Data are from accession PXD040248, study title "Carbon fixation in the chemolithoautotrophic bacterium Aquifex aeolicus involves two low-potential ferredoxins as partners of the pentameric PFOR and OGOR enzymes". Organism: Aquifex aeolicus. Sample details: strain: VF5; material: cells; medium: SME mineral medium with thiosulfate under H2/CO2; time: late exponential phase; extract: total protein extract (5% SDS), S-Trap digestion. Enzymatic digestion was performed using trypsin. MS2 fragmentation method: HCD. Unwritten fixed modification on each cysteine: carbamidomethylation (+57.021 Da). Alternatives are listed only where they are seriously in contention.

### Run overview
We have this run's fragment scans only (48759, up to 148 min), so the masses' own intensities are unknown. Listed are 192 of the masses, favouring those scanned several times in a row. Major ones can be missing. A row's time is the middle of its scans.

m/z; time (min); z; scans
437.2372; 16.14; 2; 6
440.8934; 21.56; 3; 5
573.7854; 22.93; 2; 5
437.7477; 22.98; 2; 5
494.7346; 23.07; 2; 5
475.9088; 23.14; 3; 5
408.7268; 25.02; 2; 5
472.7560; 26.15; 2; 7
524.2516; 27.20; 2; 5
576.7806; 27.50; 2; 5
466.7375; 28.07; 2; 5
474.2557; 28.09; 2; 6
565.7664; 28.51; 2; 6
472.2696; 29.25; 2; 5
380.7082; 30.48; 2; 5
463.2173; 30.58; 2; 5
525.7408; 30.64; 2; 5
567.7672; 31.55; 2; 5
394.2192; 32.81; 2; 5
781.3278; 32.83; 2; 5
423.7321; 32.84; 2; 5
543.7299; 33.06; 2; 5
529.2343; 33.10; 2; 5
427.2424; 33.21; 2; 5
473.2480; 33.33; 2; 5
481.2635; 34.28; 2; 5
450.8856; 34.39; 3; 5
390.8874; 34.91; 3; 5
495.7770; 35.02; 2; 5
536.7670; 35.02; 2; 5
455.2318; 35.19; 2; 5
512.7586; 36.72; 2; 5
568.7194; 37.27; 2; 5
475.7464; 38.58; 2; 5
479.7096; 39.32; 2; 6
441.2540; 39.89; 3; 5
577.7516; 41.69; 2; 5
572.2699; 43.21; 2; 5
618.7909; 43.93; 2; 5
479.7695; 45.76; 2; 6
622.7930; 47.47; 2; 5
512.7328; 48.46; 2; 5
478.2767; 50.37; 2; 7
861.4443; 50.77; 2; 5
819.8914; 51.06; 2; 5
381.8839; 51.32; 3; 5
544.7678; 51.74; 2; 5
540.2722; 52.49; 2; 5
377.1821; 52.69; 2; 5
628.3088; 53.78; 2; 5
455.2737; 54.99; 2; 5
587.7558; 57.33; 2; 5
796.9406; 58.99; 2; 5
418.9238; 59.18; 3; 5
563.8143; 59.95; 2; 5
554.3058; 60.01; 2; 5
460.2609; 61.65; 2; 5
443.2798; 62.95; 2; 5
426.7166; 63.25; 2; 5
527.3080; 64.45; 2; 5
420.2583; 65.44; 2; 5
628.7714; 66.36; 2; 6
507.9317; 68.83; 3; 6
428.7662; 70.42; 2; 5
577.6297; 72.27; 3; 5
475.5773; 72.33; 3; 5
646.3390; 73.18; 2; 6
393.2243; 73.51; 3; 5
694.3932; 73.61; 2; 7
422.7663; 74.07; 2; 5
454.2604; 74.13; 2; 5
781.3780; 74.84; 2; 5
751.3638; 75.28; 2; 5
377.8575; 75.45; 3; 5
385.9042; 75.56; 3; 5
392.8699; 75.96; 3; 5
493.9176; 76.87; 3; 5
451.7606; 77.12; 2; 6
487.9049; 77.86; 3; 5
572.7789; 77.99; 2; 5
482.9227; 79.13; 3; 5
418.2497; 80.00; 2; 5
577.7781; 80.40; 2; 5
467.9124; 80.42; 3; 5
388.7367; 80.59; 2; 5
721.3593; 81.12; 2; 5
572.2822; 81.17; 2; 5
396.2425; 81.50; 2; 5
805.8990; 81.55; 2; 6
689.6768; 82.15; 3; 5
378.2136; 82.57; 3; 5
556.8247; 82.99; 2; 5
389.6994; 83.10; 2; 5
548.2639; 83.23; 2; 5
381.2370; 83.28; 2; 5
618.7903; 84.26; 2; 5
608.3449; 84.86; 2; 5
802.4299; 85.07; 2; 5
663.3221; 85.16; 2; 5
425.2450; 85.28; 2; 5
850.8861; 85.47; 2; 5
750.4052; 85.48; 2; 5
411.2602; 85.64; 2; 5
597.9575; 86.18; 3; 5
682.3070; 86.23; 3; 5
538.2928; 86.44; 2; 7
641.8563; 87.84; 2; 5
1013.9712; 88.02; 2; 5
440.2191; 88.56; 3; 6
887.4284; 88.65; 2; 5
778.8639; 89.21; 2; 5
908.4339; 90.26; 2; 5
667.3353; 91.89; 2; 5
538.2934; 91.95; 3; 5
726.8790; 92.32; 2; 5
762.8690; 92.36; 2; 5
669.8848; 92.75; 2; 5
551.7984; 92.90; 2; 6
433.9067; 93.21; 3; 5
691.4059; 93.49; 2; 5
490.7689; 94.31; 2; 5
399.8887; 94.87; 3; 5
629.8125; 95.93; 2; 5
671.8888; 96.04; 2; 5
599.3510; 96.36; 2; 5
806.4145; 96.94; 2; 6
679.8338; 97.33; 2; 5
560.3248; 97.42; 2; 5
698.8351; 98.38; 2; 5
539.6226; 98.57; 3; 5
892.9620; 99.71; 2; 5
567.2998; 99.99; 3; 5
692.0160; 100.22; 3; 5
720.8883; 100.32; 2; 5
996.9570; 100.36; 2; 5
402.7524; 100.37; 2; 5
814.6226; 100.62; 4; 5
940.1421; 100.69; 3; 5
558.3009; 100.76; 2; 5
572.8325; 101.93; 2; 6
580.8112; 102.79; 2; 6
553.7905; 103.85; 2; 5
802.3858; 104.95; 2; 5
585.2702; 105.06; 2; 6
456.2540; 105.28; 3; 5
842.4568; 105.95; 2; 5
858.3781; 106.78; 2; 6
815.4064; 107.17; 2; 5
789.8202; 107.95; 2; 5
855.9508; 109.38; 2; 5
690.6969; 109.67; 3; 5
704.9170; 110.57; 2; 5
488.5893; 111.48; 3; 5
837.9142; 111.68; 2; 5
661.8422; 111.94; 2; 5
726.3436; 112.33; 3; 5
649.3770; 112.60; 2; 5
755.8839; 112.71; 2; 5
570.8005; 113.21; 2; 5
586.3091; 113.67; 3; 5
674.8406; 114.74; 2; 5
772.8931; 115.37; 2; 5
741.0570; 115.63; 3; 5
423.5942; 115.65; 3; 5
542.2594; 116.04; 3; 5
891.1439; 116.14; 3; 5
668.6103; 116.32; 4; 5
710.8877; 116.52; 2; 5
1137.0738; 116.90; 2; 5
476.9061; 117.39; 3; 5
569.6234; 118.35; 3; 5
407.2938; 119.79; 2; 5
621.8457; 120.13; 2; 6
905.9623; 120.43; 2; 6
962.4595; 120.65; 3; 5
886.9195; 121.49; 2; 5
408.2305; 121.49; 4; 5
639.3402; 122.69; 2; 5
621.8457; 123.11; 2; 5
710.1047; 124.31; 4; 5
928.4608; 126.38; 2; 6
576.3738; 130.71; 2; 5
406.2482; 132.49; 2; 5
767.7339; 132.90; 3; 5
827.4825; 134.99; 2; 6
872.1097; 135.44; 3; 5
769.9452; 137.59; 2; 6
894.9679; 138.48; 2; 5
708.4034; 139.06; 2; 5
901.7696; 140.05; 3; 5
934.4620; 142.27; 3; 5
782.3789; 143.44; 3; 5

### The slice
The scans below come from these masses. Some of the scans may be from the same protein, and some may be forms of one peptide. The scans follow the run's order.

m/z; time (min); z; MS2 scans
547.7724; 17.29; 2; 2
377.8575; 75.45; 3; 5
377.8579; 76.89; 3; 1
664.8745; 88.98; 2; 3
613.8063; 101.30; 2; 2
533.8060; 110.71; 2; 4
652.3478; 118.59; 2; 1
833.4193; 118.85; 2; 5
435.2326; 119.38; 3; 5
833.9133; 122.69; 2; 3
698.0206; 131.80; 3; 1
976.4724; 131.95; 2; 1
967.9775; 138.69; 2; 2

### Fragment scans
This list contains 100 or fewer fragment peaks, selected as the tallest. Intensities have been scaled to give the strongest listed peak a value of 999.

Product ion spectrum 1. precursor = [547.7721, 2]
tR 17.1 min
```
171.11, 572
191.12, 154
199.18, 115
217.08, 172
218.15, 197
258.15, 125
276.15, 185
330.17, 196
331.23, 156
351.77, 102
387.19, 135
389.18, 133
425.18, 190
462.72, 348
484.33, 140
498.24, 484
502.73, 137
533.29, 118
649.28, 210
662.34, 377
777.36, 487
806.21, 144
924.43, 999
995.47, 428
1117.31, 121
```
Candidate peptides:
* VAFDEKEEK (prob. 0.99)
Peak labels: 276.15 (y2), 533.29 (y4), 662.34 (y5), 777.36 (y6), 389.18 (y6^2), 924.43 (y7), 462.72 (y7^2), 995.47 (y8), 498.24 (y8^2), 171.11 (b2), 258.15 (y2-18), 387.19 (y3-18)

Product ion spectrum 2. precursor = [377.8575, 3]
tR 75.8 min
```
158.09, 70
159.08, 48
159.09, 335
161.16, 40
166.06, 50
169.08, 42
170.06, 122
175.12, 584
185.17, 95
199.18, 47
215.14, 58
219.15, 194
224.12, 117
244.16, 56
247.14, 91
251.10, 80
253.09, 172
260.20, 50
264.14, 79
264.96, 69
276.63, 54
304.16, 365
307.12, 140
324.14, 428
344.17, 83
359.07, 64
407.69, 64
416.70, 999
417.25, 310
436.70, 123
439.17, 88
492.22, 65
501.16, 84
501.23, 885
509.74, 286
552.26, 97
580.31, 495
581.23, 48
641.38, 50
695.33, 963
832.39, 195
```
Candidate peptides:
* LWHDYLER (prob. 0.99)
Peak labels: 175.12 (y1), 304.16 (y2), 417.25 (y3), 580.31 (y4), 695.33 (y5), 832.39 (y6), 416.70 (y6^2), 509.74 (y7^2), 552.26 (b4), 276.63 (b4^2), 158.09 (y1-17), 407.69 (y6-18^2), 501.23 (y7-17^2), 253.09 (int HD), 324.14 (int WH), 439.17 (int WHD), 159.09 (immonium W)

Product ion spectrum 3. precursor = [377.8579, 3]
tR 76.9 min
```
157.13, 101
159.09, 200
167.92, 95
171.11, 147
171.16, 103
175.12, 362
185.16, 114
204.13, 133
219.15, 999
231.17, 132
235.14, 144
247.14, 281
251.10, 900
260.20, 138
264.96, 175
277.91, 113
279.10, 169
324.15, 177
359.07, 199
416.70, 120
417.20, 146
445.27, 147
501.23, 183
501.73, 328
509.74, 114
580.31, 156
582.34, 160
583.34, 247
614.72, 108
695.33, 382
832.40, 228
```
The same precursor as scan 2. Recurring here: that scan's y1, y4, y5, y6, y6^2 and y7^2.
Candidate peptides:
* LWHDYLER (prob. 0.99)
Peak labels: 175.12 (y1), 580.31 (y4), 695.33 (y5), 832.40 (y6), 416.70 (y6^2), 509.74 (y7^2), 501.23 (y7-17^2), 159.09 (immonium W)

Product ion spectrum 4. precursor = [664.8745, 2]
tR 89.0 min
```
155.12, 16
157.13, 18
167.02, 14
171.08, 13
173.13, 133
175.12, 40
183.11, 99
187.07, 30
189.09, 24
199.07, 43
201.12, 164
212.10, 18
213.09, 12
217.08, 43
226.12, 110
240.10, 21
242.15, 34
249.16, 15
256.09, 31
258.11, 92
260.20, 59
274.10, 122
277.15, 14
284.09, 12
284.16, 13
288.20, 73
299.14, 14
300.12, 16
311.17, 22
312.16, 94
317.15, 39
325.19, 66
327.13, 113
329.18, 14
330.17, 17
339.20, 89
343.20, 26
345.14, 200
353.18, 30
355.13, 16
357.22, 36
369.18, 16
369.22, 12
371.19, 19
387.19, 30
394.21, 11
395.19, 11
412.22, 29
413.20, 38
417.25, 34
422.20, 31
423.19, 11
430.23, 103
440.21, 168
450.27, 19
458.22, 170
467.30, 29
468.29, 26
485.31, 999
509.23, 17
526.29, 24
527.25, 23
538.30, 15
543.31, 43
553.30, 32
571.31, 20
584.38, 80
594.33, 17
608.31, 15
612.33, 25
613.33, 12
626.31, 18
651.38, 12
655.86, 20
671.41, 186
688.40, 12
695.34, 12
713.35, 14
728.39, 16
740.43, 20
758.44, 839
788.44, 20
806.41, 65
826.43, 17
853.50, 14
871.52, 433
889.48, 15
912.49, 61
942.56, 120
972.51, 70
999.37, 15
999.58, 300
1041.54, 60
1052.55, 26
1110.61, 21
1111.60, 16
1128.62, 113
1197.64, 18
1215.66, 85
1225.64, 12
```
Candidate peptides:
* LSEGAISSVPQLK (prob. 0.99)
Peak labels: 260.20 (y2), 485.31 (y4), 584.38 (y5), 671.41 (y6), 758.44 (y7), 871.52 (y8), 942.56 (y9), 999.58 (y10), 1128.62 (y11), 1215.66 (y12), 201.12 (b2), 330.17 (b3), 387.19 (b4), 458.22 (b5), 571.31 (b6), 467.30 (y4-18), 740.43 (y7-18), 1110.61 (y11-18), 1111.60 (y11-17), 1197.64 (y12-18), 183.11 (b2-18), 312.16 (b3-18), 369.18 (b4-18), 440.21 (b5-18), 553.30 (b6-18), 826.43 (b9-18), 173.13 (a2), 430.23 (a5), 543.31 (a6), 655.86 (parent-18^2), 187.07 (int EG), 189.09 (int SE-28), 199.07 (int SE-18), 217.08 (int SE), 226.12 (int PQ), 240.10 (int EGA-18), 242.15 (int QL), 256.09 (int SEG-18), 258.11 (int EGA), 274.10 (int SEG), 284.16 (int SVP), 325.19 (int VPQ), 329.18 (int GAIS), 339.20 (int PQL), 345.14 (int SEGA), 371.19 (int EGAI), 412.22 (int SVPQ)

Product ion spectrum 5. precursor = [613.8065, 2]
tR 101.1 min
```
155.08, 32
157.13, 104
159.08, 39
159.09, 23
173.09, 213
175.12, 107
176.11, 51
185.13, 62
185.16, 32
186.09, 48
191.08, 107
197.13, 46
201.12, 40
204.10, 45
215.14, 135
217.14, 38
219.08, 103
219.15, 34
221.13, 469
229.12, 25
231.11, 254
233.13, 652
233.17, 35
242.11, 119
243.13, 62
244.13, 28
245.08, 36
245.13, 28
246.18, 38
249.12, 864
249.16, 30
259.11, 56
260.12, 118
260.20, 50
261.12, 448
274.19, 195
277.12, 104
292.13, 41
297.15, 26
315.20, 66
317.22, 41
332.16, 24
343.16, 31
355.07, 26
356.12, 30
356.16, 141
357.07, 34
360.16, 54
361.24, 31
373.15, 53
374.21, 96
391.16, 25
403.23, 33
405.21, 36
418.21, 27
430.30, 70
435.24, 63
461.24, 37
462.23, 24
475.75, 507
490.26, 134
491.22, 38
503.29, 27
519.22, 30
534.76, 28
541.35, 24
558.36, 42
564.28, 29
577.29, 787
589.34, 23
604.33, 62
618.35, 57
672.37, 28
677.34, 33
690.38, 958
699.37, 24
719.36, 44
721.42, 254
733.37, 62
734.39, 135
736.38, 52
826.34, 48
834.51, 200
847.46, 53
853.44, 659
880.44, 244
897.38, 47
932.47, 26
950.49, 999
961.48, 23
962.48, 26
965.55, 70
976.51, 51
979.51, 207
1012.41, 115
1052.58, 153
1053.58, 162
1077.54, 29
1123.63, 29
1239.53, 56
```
Candidate peptides:
* EFPYLSSEVR (prob. 0.99)
Peak labels: 175.12 (y1), 274.19 (y2), 403.23 (y3), 490.26 (y4), 577.29 (y5), 690.38 (y6), 853.44 (y7), 950.49 (y8), 475.75 (y8^2), 277.12 (b2), 672.37 (y6-18), 259.11 (b2-18), 356.16 (b3-18), 519.22 (b4-18), 249.12 (a2), 201.12 (int LS), 229.12 (int EV), 233.13 (int PY-28), 245.13 (int FP), 261.12 (int PY), 374.21 (int PYL), 461.24 (int PYLS)
Likely also present: TASMIYQLAVK [z=2] - 173.09 (b2), 246.18 (y2), 260.12 (b3), 317.22 (y3), 391.16 (b4), 430.30 (y4), 558.36 (y5), 721.42 (y6), 834.51 (y7), 965.55 (y8), 1052.58 (y9)

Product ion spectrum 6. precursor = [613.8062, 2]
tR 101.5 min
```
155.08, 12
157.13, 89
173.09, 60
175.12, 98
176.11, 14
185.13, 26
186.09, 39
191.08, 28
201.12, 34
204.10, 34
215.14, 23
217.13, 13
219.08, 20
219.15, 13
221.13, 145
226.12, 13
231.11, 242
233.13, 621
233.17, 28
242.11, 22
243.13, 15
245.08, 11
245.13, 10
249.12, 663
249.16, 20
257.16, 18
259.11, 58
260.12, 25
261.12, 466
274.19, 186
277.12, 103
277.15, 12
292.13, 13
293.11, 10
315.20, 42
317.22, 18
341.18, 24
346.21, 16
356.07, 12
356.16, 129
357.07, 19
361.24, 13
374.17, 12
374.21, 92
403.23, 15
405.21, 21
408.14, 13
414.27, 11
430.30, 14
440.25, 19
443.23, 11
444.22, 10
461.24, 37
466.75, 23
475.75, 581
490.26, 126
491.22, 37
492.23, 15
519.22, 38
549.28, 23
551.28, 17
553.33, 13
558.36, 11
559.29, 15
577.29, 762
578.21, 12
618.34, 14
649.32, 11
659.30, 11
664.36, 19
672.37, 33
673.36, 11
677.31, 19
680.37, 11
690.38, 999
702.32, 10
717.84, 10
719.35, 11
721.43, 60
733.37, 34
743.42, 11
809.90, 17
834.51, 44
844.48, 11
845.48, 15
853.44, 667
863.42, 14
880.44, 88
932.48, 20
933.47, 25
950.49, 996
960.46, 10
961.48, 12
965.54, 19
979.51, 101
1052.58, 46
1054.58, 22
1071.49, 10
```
The same precursor as scan 5 and at about the same time. The peaks in common include that scan's y2, y3, y4, y5, y6, y7, y8 and y8^2.
Candidate peptides:
* EFPYLSSEVR (prob. 0.99)
Peak labels: 175.12 (y1), 274.19 (y2), 403.23 (y3), 490.26 (y4), 577.29 (y5), 690.38 (y6), 853.44 (y7), 950.49 (y8), 475.75 (y8^2), 549.28 (y9^2), 277.12 (b2), 374.17 (b3), 257.16 (y2-17), 559.29 (y5-18), 672.37 (y6-18), 932.48 (y8-18), 933.47 (y8-17), 466.75 (y8-18^2), 259.11 (b2-18), 356.16 (b3-18), 519.22 (b4-18), 249.12 (a2), 201.12 (int LS), 217.13 (int FP-28), 233.13 (int PY-28), 245.13 (int FP), 261.12 (int PY), 374.21 (int PYL), 461.24 (int PYLS), 677.31 (int PYLSSE)
Likely also present: TASMIYQLAVK [z=2] - 173.09 (b2), 260.12 (b3), 317.22 (y3), 430.30 (y4), 558.36 (y5), 721.43 (y6), 834.51 (y7), 1052.58 (y9)

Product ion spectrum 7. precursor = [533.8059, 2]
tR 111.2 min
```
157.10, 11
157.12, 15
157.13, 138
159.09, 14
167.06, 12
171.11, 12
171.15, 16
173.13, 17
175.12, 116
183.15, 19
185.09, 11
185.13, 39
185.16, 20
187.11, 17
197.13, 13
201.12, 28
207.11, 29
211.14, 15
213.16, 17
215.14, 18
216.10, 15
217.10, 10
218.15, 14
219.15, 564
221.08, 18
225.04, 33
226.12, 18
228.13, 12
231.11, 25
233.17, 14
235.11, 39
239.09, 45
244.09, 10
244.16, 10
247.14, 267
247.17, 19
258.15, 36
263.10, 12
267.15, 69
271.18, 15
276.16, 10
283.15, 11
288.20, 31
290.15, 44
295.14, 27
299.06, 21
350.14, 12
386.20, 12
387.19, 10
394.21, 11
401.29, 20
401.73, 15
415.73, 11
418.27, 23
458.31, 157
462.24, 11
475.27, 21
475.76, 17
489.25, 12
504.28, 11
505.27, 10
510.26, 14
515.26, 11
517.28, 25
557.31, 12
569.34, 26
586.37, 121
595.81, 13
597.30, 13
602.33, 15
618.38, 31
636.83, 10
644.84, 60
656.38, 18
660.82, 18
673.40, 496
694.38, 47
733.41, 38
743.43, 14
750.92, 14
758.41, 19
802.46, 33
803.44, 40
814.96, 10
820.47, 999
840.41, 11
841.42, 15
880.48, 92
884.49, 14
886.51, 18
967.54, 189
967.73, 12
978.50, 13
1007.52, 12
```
Candidate peptides:
* VFFSQGILR (prob. 0.99)
Peak labels: 175.12 (y1), 288.20 (y2), 401.29 (y3), 458.31 (y4), 586.37 (y5), 673.40 (y6), 820.47 (y7), 967.54 (y8), 247.14 (b2), 394.21 (b3), 271.18 (y2-17), 569.34 (y5-17), 656.38 (y6-17), 802.46 (y7-18), 803.44 (y7-17), 401.73 (y7-18^2), 475.27 (y8-18^2), 475.76 (y8-17^2), 219.15 (a2), 171.11 (int GI), 207.11 (int FS-28), 216.10 (int SQ), 217.10 (int FS-18), 235.11 (int FS), 267.15 (int FF-28), 295.14 (int FF), 386.20 (int SQGI)

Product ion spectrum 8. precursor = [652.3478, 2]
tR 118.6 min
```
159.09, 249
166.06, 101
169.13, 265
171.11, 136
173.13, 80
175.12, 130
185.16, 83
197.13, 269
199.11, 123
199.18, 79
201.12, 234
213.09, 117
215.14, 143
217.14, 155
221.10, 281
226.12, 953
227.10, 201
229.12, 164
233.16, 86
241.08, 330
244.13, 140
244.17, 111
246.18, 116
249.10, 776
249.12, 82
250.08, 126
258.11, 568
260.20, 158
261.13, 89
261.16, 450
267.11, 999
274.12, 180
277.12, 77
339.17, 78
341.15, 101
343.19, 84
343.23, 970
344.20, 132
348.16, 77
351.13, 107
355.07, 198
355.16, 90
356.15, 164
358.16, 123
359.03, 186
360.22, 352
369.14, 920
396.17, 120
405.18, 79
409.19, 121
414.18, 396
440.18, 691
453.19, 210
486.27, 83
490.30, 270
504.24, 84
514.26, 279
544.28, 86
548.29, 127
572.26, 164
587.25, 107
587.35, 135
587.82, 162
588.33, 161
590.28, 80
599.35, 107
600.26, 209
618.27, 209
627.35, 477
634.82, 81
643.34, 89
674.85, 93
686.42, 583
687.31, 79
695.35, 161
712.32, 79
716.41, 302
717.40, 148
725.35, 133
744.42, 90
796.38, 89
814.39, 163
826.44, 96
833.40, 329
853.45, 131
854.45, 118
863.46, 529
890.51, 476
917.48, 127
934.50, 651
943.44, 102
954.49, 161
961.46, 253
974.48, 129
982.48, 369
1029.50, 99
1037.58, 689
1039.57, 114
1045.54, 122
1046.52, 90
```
Candidate peptides:
* EHFGFPVFPVK (prob. 0.99)
Peak labels: 246.18 (y2), 343.23 (y3), 490.30 (y4), 686.42 (y6), 890.51 (y8), 1037.58 (y9), 587.82 (y10^2), 267.11 (b2), 414.18 (b3), 618.27 (b5), 358.16 (b6^2), 814.39 (b7), 961.46 (b8), 249.10 (b2-18), 396.17 (b3-18), 453.19 (b4-18), 600.26 (b5-18), 796.38 (b7-18), 943.44 (b8-18), 643.34 (parent-18^2), 344.20 (int FPV)

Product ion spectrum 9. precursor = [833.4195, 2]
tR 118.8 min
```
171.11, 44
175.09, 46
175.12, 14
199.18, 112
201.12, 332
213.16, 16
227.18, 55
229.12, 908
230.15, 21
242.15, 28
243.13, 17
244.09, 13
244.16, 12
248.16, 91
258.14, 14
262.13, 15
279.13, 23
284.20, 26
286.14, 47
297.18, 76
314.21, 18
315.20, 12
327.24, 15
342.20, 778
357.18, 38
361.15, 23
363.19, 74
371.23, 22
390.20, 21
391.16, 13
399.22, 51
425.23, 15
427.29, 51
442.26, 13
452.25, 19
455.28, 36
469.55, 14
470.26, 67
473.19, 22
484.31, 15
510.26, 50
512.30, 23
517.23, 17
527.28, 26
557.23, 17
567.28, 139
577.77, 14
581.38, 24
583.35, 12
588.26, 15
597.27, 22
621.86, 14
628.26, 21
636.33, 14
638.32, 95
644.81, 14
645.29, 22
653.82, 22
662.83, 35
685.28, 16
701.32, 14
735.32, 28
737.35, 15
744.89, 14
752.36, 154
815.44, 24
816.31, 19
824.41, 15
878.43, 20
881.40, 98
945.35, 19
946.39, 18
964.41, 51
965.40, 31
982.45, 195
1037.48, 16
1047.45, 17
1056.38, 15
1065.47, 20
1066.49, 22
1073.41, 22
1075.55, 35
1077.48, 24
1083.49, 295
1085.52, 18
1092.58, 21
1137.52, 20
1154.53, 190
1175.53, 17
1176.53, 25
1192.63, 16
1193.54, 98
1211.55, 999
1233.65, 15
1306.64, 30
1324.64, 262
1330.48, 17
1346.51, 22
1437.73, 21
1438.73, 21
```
Candidate peptides:
* DLLIGATTENAGFDTK (prob. 0.99)
Peak labels: 248.16 (y2), 363.19 (y3), 510.26 (y4), 567.28 (y5), 638.32 (y6), 752.36 (y7), 881.40 (y8), 982.45 (y9), 1083.49 (y10), 1154.53 (y11), 577.77 (y11^2), 1211.55 (y12), 1324.64 (y13), 662.83 (y13^2), 1437.73 (y14), 229.12 (b2), 342.20 (b3), 455.28 (b4), 512.30 (b5), 583.35 (b6), 230.15 (y2-18), 735.32 (y7-17), 1137.52 (y11-17), 1193.54 (y12-18), 597.27 (y12-18^2), 1306.64 (y13-18), 653.82 (y13-18^2), 201.12 (a2), 314.21 (a3), 427.29 (a4), 484.31 (a5), 824.41 (parent-18^2), 171.11 (int IG), 199.18 (int LL-28), 227.18 (int LL), 242.15 (int IGA), 244.09 (int EN), 284.20 (int LIG), 391.16 (int AGFD), 1438.73 (y14+i)

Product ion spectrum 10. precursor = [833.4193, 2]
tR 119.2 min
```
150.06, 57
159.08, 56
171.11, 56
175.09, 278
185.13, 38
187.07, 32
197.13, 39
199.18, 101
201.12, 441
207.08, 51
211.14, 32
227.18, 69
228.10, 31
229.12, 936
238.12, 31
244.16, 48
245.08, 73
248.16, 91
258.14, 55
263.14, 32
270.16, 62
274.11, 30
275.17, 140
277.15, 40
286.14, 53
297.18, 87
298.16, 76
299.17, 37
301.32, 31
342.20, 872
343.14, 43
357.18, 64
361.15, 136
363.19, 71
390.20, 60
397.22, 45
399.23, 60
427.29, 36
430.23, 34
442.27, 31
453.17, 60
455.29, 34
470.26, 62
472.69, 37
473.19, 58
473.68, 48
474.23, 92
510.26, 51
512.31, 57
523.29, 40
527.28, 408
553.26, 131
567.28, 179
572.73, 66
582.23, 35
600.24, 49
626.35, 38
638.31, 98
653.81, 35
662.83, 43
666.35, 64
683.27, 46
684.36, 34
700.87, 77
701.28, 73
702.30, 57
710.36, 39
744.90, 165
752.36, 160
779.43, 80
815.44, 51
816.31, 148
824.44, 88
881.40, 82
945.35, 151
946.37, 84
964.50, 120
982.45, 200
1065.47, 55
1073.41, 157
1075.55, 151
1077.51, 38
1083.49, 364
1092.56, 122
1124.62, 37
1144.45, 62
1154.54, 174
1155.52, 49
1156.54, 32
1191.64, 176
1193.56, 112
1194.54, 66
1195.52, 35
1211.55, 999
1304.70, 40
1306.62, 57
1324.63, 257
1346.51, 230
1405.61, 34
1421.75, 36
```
Same precursor as scan 9 and at about the same time. Shared peaks include that scan's y6, y7, y8, y9, y10, y11, y12 and y13.
Candidate peptides:
* DLLIGATTENAGFDTK (prob. 0.99)
Peak labels: 248.16 (y2), 363.19 (y3), 510.26 (y4), 567.28 (y5), 638.31 (y6), 752.36 (y7), 881.40 (y8), 982.45 (y9), 1083.49 (y10), 1154.54 (y11), 1211.55 (y12), 1324.63 (y13), 229.12 (b2), 342.20 (b3), 455.29 (b4), 512.31 (b5), 1306.62 (y13-18), 653.81 (y13-18^2), 710.36 (y14-18^2), 201.12 (a2), 427.29 (a4), 171.11 (int IG), 199.18 (int LL-28), 227.18 (int LL)

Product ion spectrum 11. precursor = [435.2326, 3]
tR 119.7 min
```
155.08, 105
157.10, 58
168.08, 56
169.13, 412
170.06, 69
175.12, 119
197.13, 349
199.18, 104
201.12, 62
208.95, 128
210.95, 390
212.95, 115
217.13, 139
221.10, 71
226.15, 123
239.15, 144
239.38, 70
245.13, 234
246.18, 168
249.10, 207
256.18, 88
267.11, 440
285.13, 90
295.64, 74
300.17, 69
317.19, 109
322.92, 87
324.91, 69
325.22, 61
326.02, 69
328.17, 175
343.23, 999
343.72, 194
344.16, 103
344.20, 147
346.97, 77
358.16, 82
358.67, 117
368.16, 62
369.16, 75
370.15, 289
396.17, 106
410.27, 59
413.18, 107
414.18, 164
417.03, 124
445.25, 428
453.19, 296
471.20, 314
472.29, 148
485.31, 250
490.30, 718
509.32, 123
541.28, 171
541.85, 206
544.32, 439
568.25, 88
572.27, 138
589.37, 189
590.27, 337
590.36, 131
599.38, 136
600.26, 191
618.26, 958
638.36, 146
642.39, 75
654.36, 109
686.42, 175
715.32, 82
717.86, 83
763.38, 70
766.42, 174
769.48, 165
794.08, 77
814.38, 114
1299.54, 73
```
Same neutral mass as scan 8, in a different charge state. Shared peaks include scan 8's b3, b5, b6^2, b7, y2, y3, y4 and y6.
Candidate peptides:
* EHFGFPVFPVK (prob. 0.99)
Peak labels: 246.18 (y2), 343.23 (y3), 490.30 (y4), 589.37 (y5), 686.42 (y6), 343.72 (y6^2), 267.11 (b2), 414.18 (b3), 471.20 (b4), 618.26 (b5), 715.32 (b6), 358.16 (b6^2), 814.38 (b7), 325.22 (y3-18), 472.29 (y4-18), 249.10 (b2-18), 396.17 (b3-18), 453.19 (b4-18), 600.26 (b5-18), 590.27 (a5), 344.20 (int FPV)

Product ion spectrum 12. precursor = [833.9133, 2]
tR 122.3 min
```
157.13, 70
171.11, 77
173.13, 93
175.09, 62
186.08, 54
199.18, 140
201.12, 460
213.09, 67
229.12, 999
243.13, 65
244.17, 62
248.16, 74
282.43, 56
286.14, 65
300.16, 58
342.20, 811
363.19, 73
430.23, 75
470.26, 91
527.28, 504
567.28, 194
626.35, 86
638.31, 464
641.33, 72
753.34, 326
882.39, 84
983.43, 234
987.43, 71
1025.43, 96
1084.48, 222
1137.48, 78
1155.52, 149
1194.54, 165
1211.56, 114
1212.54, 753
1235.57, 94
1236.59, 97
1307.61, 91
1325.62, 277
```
Compared with scan 9, this peptide measures about 0.99 Da heavier. Recurring here: that scan's b2, b3, y2, y3, y5 and y6. Moved by the same mass: that scan's y7 to 753.34, y8 to 882.39, y9 to 983.43, y10 to 1084.48, y11 to 1155.52.
Candidate peptides:
* DLLIGATTEN[Deamidated]AGFDTK (prob. 0.99)
Peak labels: 248.16 (y2), 363.19 (y3), 567.28 (y5), 638.31 (y6), 753.34 (y7), 882.39 (y8), 983.43 (y9), 1084.48 (y10), 1155.52 (y11), 1212.54 (y12), 1325.62 (y13), 229.12 (b2), 342.20 (b3), 1194.54 (y12-18), 1307.61 (y13-18), 201.12 (a2), 171.11 (int IG)

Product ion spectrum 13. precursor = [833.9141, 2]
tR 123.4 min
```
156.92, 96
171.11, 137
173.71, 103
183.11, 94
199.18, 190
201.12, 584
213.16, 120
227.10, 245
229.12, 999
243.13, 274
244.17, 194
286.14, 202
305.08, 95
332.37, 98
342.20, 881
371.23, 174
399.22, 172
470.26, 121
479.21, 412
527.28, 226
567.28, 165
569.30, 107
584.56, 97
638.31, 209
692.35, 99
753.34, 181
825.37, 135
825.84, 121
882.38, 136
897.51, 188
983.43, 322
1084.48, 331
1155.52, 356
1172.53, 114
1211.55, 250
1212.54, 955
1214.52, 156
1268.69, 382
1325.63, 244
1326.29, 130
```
Same precursor as scan 12. The peaks in common include that scan's y6, y7, y8, y9, y10, y11, y12 and y13.
Candidate peptides:
* DLLIGATTEN[Deamidated]AGFDTK (prob. 0.99)
Peak labels: 567.28 (y5), 638.31 (y6), 753.34 (y7), 882.38 (y8), 983.43 (y9), 1084.48 (y10), 1155.52 (y11), 1212.54 (y12), 1325.63 (y13), 229.12 (b2), 342.20 (b3), 201.12 (a2), 171.11 (int IG)

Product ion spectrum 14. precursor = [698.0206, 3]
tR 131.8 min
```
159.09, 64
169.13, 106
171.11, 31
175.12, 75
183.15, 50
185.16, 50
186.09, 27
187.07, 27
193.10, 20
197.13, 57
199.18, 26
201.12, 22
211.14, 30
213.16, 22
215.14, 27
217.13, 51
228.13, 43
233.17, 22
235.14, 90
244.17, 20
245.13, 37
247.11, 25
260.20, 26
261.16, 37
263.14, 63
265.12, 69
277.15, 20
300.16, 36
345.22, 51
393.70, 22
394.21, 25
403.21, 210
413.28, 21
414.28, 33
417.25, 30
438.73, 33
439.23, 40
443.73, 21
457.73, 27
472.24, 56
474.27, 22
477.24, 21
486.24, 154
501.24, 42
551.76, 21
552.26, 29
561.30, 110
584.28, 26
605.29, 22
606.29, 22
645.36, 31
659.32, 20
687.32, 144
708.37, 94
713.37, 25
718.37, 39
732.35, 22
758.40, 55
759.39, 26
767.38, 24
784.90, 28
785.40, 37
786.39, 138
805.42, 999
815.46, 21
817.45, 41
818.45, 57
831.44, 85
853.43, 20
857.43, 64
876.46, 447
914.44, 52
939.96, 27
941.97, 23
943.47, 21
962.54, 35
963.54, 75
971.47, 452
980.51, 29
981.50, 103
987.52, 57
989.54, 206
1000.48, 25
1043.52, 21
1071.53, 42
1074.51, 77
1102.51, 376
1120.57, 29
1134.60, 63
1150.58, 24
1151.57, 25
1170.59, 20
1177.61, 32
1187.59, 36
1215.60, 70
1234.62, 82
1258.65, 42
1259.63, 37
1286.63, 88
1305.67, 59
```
Candidate peptides:
* REGASWVAGGMLAPFSEGLR isolated at M+1 (prob. 0.99)
Peak labels: 175.12 (y1), 345.22 (y3), 474.27 (y4), 561.30 (y5), 708.37 (y6), 805.42 (y7), 403.21 (y7^2), 876.46 (y8), 438.73 (y8^2), 989.54 (y9), 1120.57 (y10), 1177.61 (y11), 1234.62 (y12), 1305.67 (y13), 501.24 (b5), 687.32 (b6), 786.39 (b7), 393.70 (b7^2), 857.43 (b8), 914.44 (b9), 457.73 (b9^2), 971.47 (b10), 486.24 (b10^2), 1102.51 (b11), 551.76 (b11^2), 1215.60 (b12), 1286.63 (b13), 394.21 (y7-18^2), 477.24 (b10-18^2), 659.32 (a6), 758.40 (a7), 1074.51 (a11), 1187.59 (a12), 171.11 (int VA), 186.09 (int AGG), 187.07 (int EG), 217.13 (int PF-28), 228.13 (int VAG), 245.13 (int PF), 300.16 (int EGL), 159.09 (immonium W), 439.23 (y8^2+i), 552.26 (b11^2+i)

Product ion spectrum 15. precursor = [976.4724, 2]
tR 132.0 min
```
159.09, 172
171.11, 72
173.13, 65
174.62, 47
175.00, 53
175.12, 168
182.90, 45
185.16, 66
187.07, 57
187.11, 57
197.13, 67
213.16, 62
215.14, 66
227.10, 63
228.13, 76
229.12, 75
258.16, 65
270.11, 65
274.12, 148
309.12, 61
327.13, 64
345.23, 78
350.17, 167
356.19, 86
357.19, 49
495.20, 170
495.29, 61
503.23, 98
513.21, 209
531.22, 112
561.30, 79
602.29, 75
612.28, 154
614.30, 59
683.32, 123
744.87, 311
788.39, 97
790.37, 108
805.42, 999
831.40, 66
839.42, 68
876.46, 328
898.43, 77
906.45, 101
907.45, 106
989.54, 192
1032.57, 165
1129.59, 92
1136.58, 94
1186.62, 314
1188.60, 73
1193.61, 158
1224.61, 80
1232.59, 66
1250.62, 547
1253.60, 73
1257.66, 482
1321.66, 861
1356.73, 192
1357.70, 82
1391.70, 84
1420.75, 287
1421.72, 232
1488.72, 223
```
Candidate peptides:
* EGASWVAGGM[Oxidation]LAPFSEGLR isolated at M+1 (prob. 0.99)
Peak labels: 175.12 (y1), 345.23 (y3), 561.30 (y5), 805.42 (y7), 876.46 (y8), 989.54 (y9), 1136.58 (y10), 1193.61 (y11), 1250.62 (y12), 1321.66 (y13), 1420.75 (y14), 187.07 (b2), 531.22 (b5), 788.39 (y7-17), 1186.62 (y12-64), 1232.59 (y12-18), 1257.66 (y13-64), 1356.73 (y14-64), 327.13 (b4-18), 513.21 (b5-18), 612.28 (b6-18), 683.32 (b7-18), 503.23 (a5), 171.11 (int VA), 228.13 (int VAG), 274.12 (int SW), 159.09 (immonium W)

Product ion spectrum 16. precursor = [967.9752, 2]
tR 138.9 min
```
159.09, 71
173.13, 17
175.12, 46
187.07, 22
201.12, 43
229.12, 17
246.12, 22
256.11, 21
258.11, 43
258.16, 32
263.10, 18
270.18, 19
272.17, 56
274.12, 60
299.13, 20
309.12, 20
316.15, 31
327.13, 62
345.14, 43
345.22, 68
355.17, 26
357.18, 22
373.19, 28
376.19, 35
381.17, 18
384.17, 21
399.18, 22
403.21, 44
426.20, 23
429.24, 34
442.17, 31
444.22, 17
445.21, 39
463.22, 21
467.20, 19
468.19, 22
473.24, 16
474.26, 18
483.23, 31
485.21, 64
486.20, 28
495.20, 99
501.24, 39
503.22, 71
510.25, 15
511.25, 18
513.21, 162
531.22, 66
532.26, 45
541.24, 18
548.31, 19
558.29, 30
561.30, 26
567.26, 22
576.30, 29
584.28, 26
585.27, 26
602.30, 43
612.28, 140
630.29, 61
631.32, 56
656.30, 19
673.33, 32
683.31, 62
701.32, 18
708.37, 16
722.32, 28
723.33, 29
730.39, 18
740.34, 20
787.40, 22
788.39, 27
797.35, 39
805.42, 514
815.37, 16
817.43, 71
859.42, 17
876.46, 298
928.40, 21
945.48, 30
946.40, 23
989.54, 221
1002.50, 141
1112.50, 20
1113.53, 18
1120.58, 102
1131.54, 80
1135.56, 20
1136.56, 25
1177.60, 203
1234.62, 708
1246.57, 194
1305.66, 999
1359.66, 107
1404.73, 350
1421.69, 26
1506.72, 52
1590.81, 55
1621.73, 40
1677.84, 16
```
Candidate peptides:
* EGASWVAGGMLAPFSEGLR (prob. 0.99)
Peak labels: 175.12 (y1), 345.22 (y3), 474.26 (y4), 561.30 (y5), 708.37 (y6), 805.42 (y7), 876.46 (y8), 989.54 (y9), 1120.58 (y10), 1177.60 (y11), 1234.62 (y12), 1305.66 (y13), 1404.73 (y14), 1590.81 (y15), 1677.84 (y16), 187.07 (b2), 258.11 (b3), 345.14 (b4), 531.22 (b5), 630.29 (b6), 701.32 (b7), 815.37 (b9), 946.40 (b10), 788.39 (y7-17), 859.42 (y8-17), 327.13 (b4-18), 513.21 (b5-18), 612.28 (b6-18), 683.31 (b7-18), 740.34 (b8-18), 797.35 (b9-18), 928.40 (b10-18), 503.22 (a5), 602.30 (a6), 673.33 (a7), 246.12 (int SW-28), 256.11 (int SW-18), 274.12 (int SW), 355.17 (int SWV-18), 373.19 (int SWV), 159.09 (immonium W)
Likely also present: LSLDFLDEGQSVVEMPR [z=2] - 201.12 (b2), 272.17 (y2), 403.21 (y3), 429.24 (b4), 532.26 (y4), 576.30 (b5), 631.32 (y5), 730.39 (y6), 817.43 (y7), 945.48 (y8), 1002.50 (y9), 1131.54 (y10), 1246.57 (y11), 1359.66 (y12), 1506.72 (y13)

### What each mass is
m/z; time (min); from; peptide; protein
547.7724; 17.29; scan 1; VAFDEKEEK; FAD dependent oxidoreductase domain-containing protein (O66924)
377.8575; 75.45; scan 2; LWHDYLER; FAD dependent oxidoreductase domain-containing protein (O66924)
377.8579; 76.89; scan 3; LWHDYLER; FAD dependent oxidoreductase domain-containing protein (O66924)
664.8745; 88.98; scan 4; LSEGAISSVPQLK; FAD dependent oxidoreductase domain-containing protein (O66924)
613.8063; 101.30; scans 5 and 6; EFPYLSSEVR; FAD dependent oxidoreductase domain-containing protein (O66924)
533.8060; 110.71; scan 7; VFFSQGILR; FAD dependent oxidoreductase domain-containing protein (O66924)
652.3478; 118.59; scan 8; EHFGFPVFPVK; FAD dependent oxidoreductase domain-containing protein (O66924)
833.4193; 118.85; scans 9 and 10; DLLIGATTENAGFDTK; FAD dependent oxidoreductase domain-containing protein (O66924)
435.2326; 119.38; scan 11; EHFGFPVFPVK; FAD dependent oxidoreductase domain-containing protein (O66924)
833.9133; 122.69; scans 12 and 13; DLLIGATTEN[Deamidated]AGFDTK; FAD dependent oxidoreductase domain-containing protein (O66924)
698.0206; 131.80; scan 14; REGASWVAGGMLAPFSEGLR isolated at M+1; FAD dependent oxidoreductase domain-containing protein (O66924)
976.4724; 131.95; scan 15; EGASWVAGGM[Oxidation]LAPFSEGLR isolated at M+1; FAD dependent oxidoreductase domain-containing protein (O66924)
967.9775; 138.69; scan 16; EGASWVAGGMLAPFSEGLR; FAD dependent oxidoreductase domain-containing protein (O66924)

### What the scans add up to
- Scans 1, 2, 3, 4, 5, 6, 7, 8, 9, 10, 11, 12, 13, 14, 15 and 16: 9 peptides of FAD dependent oxidoreductase domain-containing protein (aq_707, O66924). These scans cover residues 34-53, 66-73, 82-99, 127-136, 207-217, 245-260 and 269-281 of its 353 residues.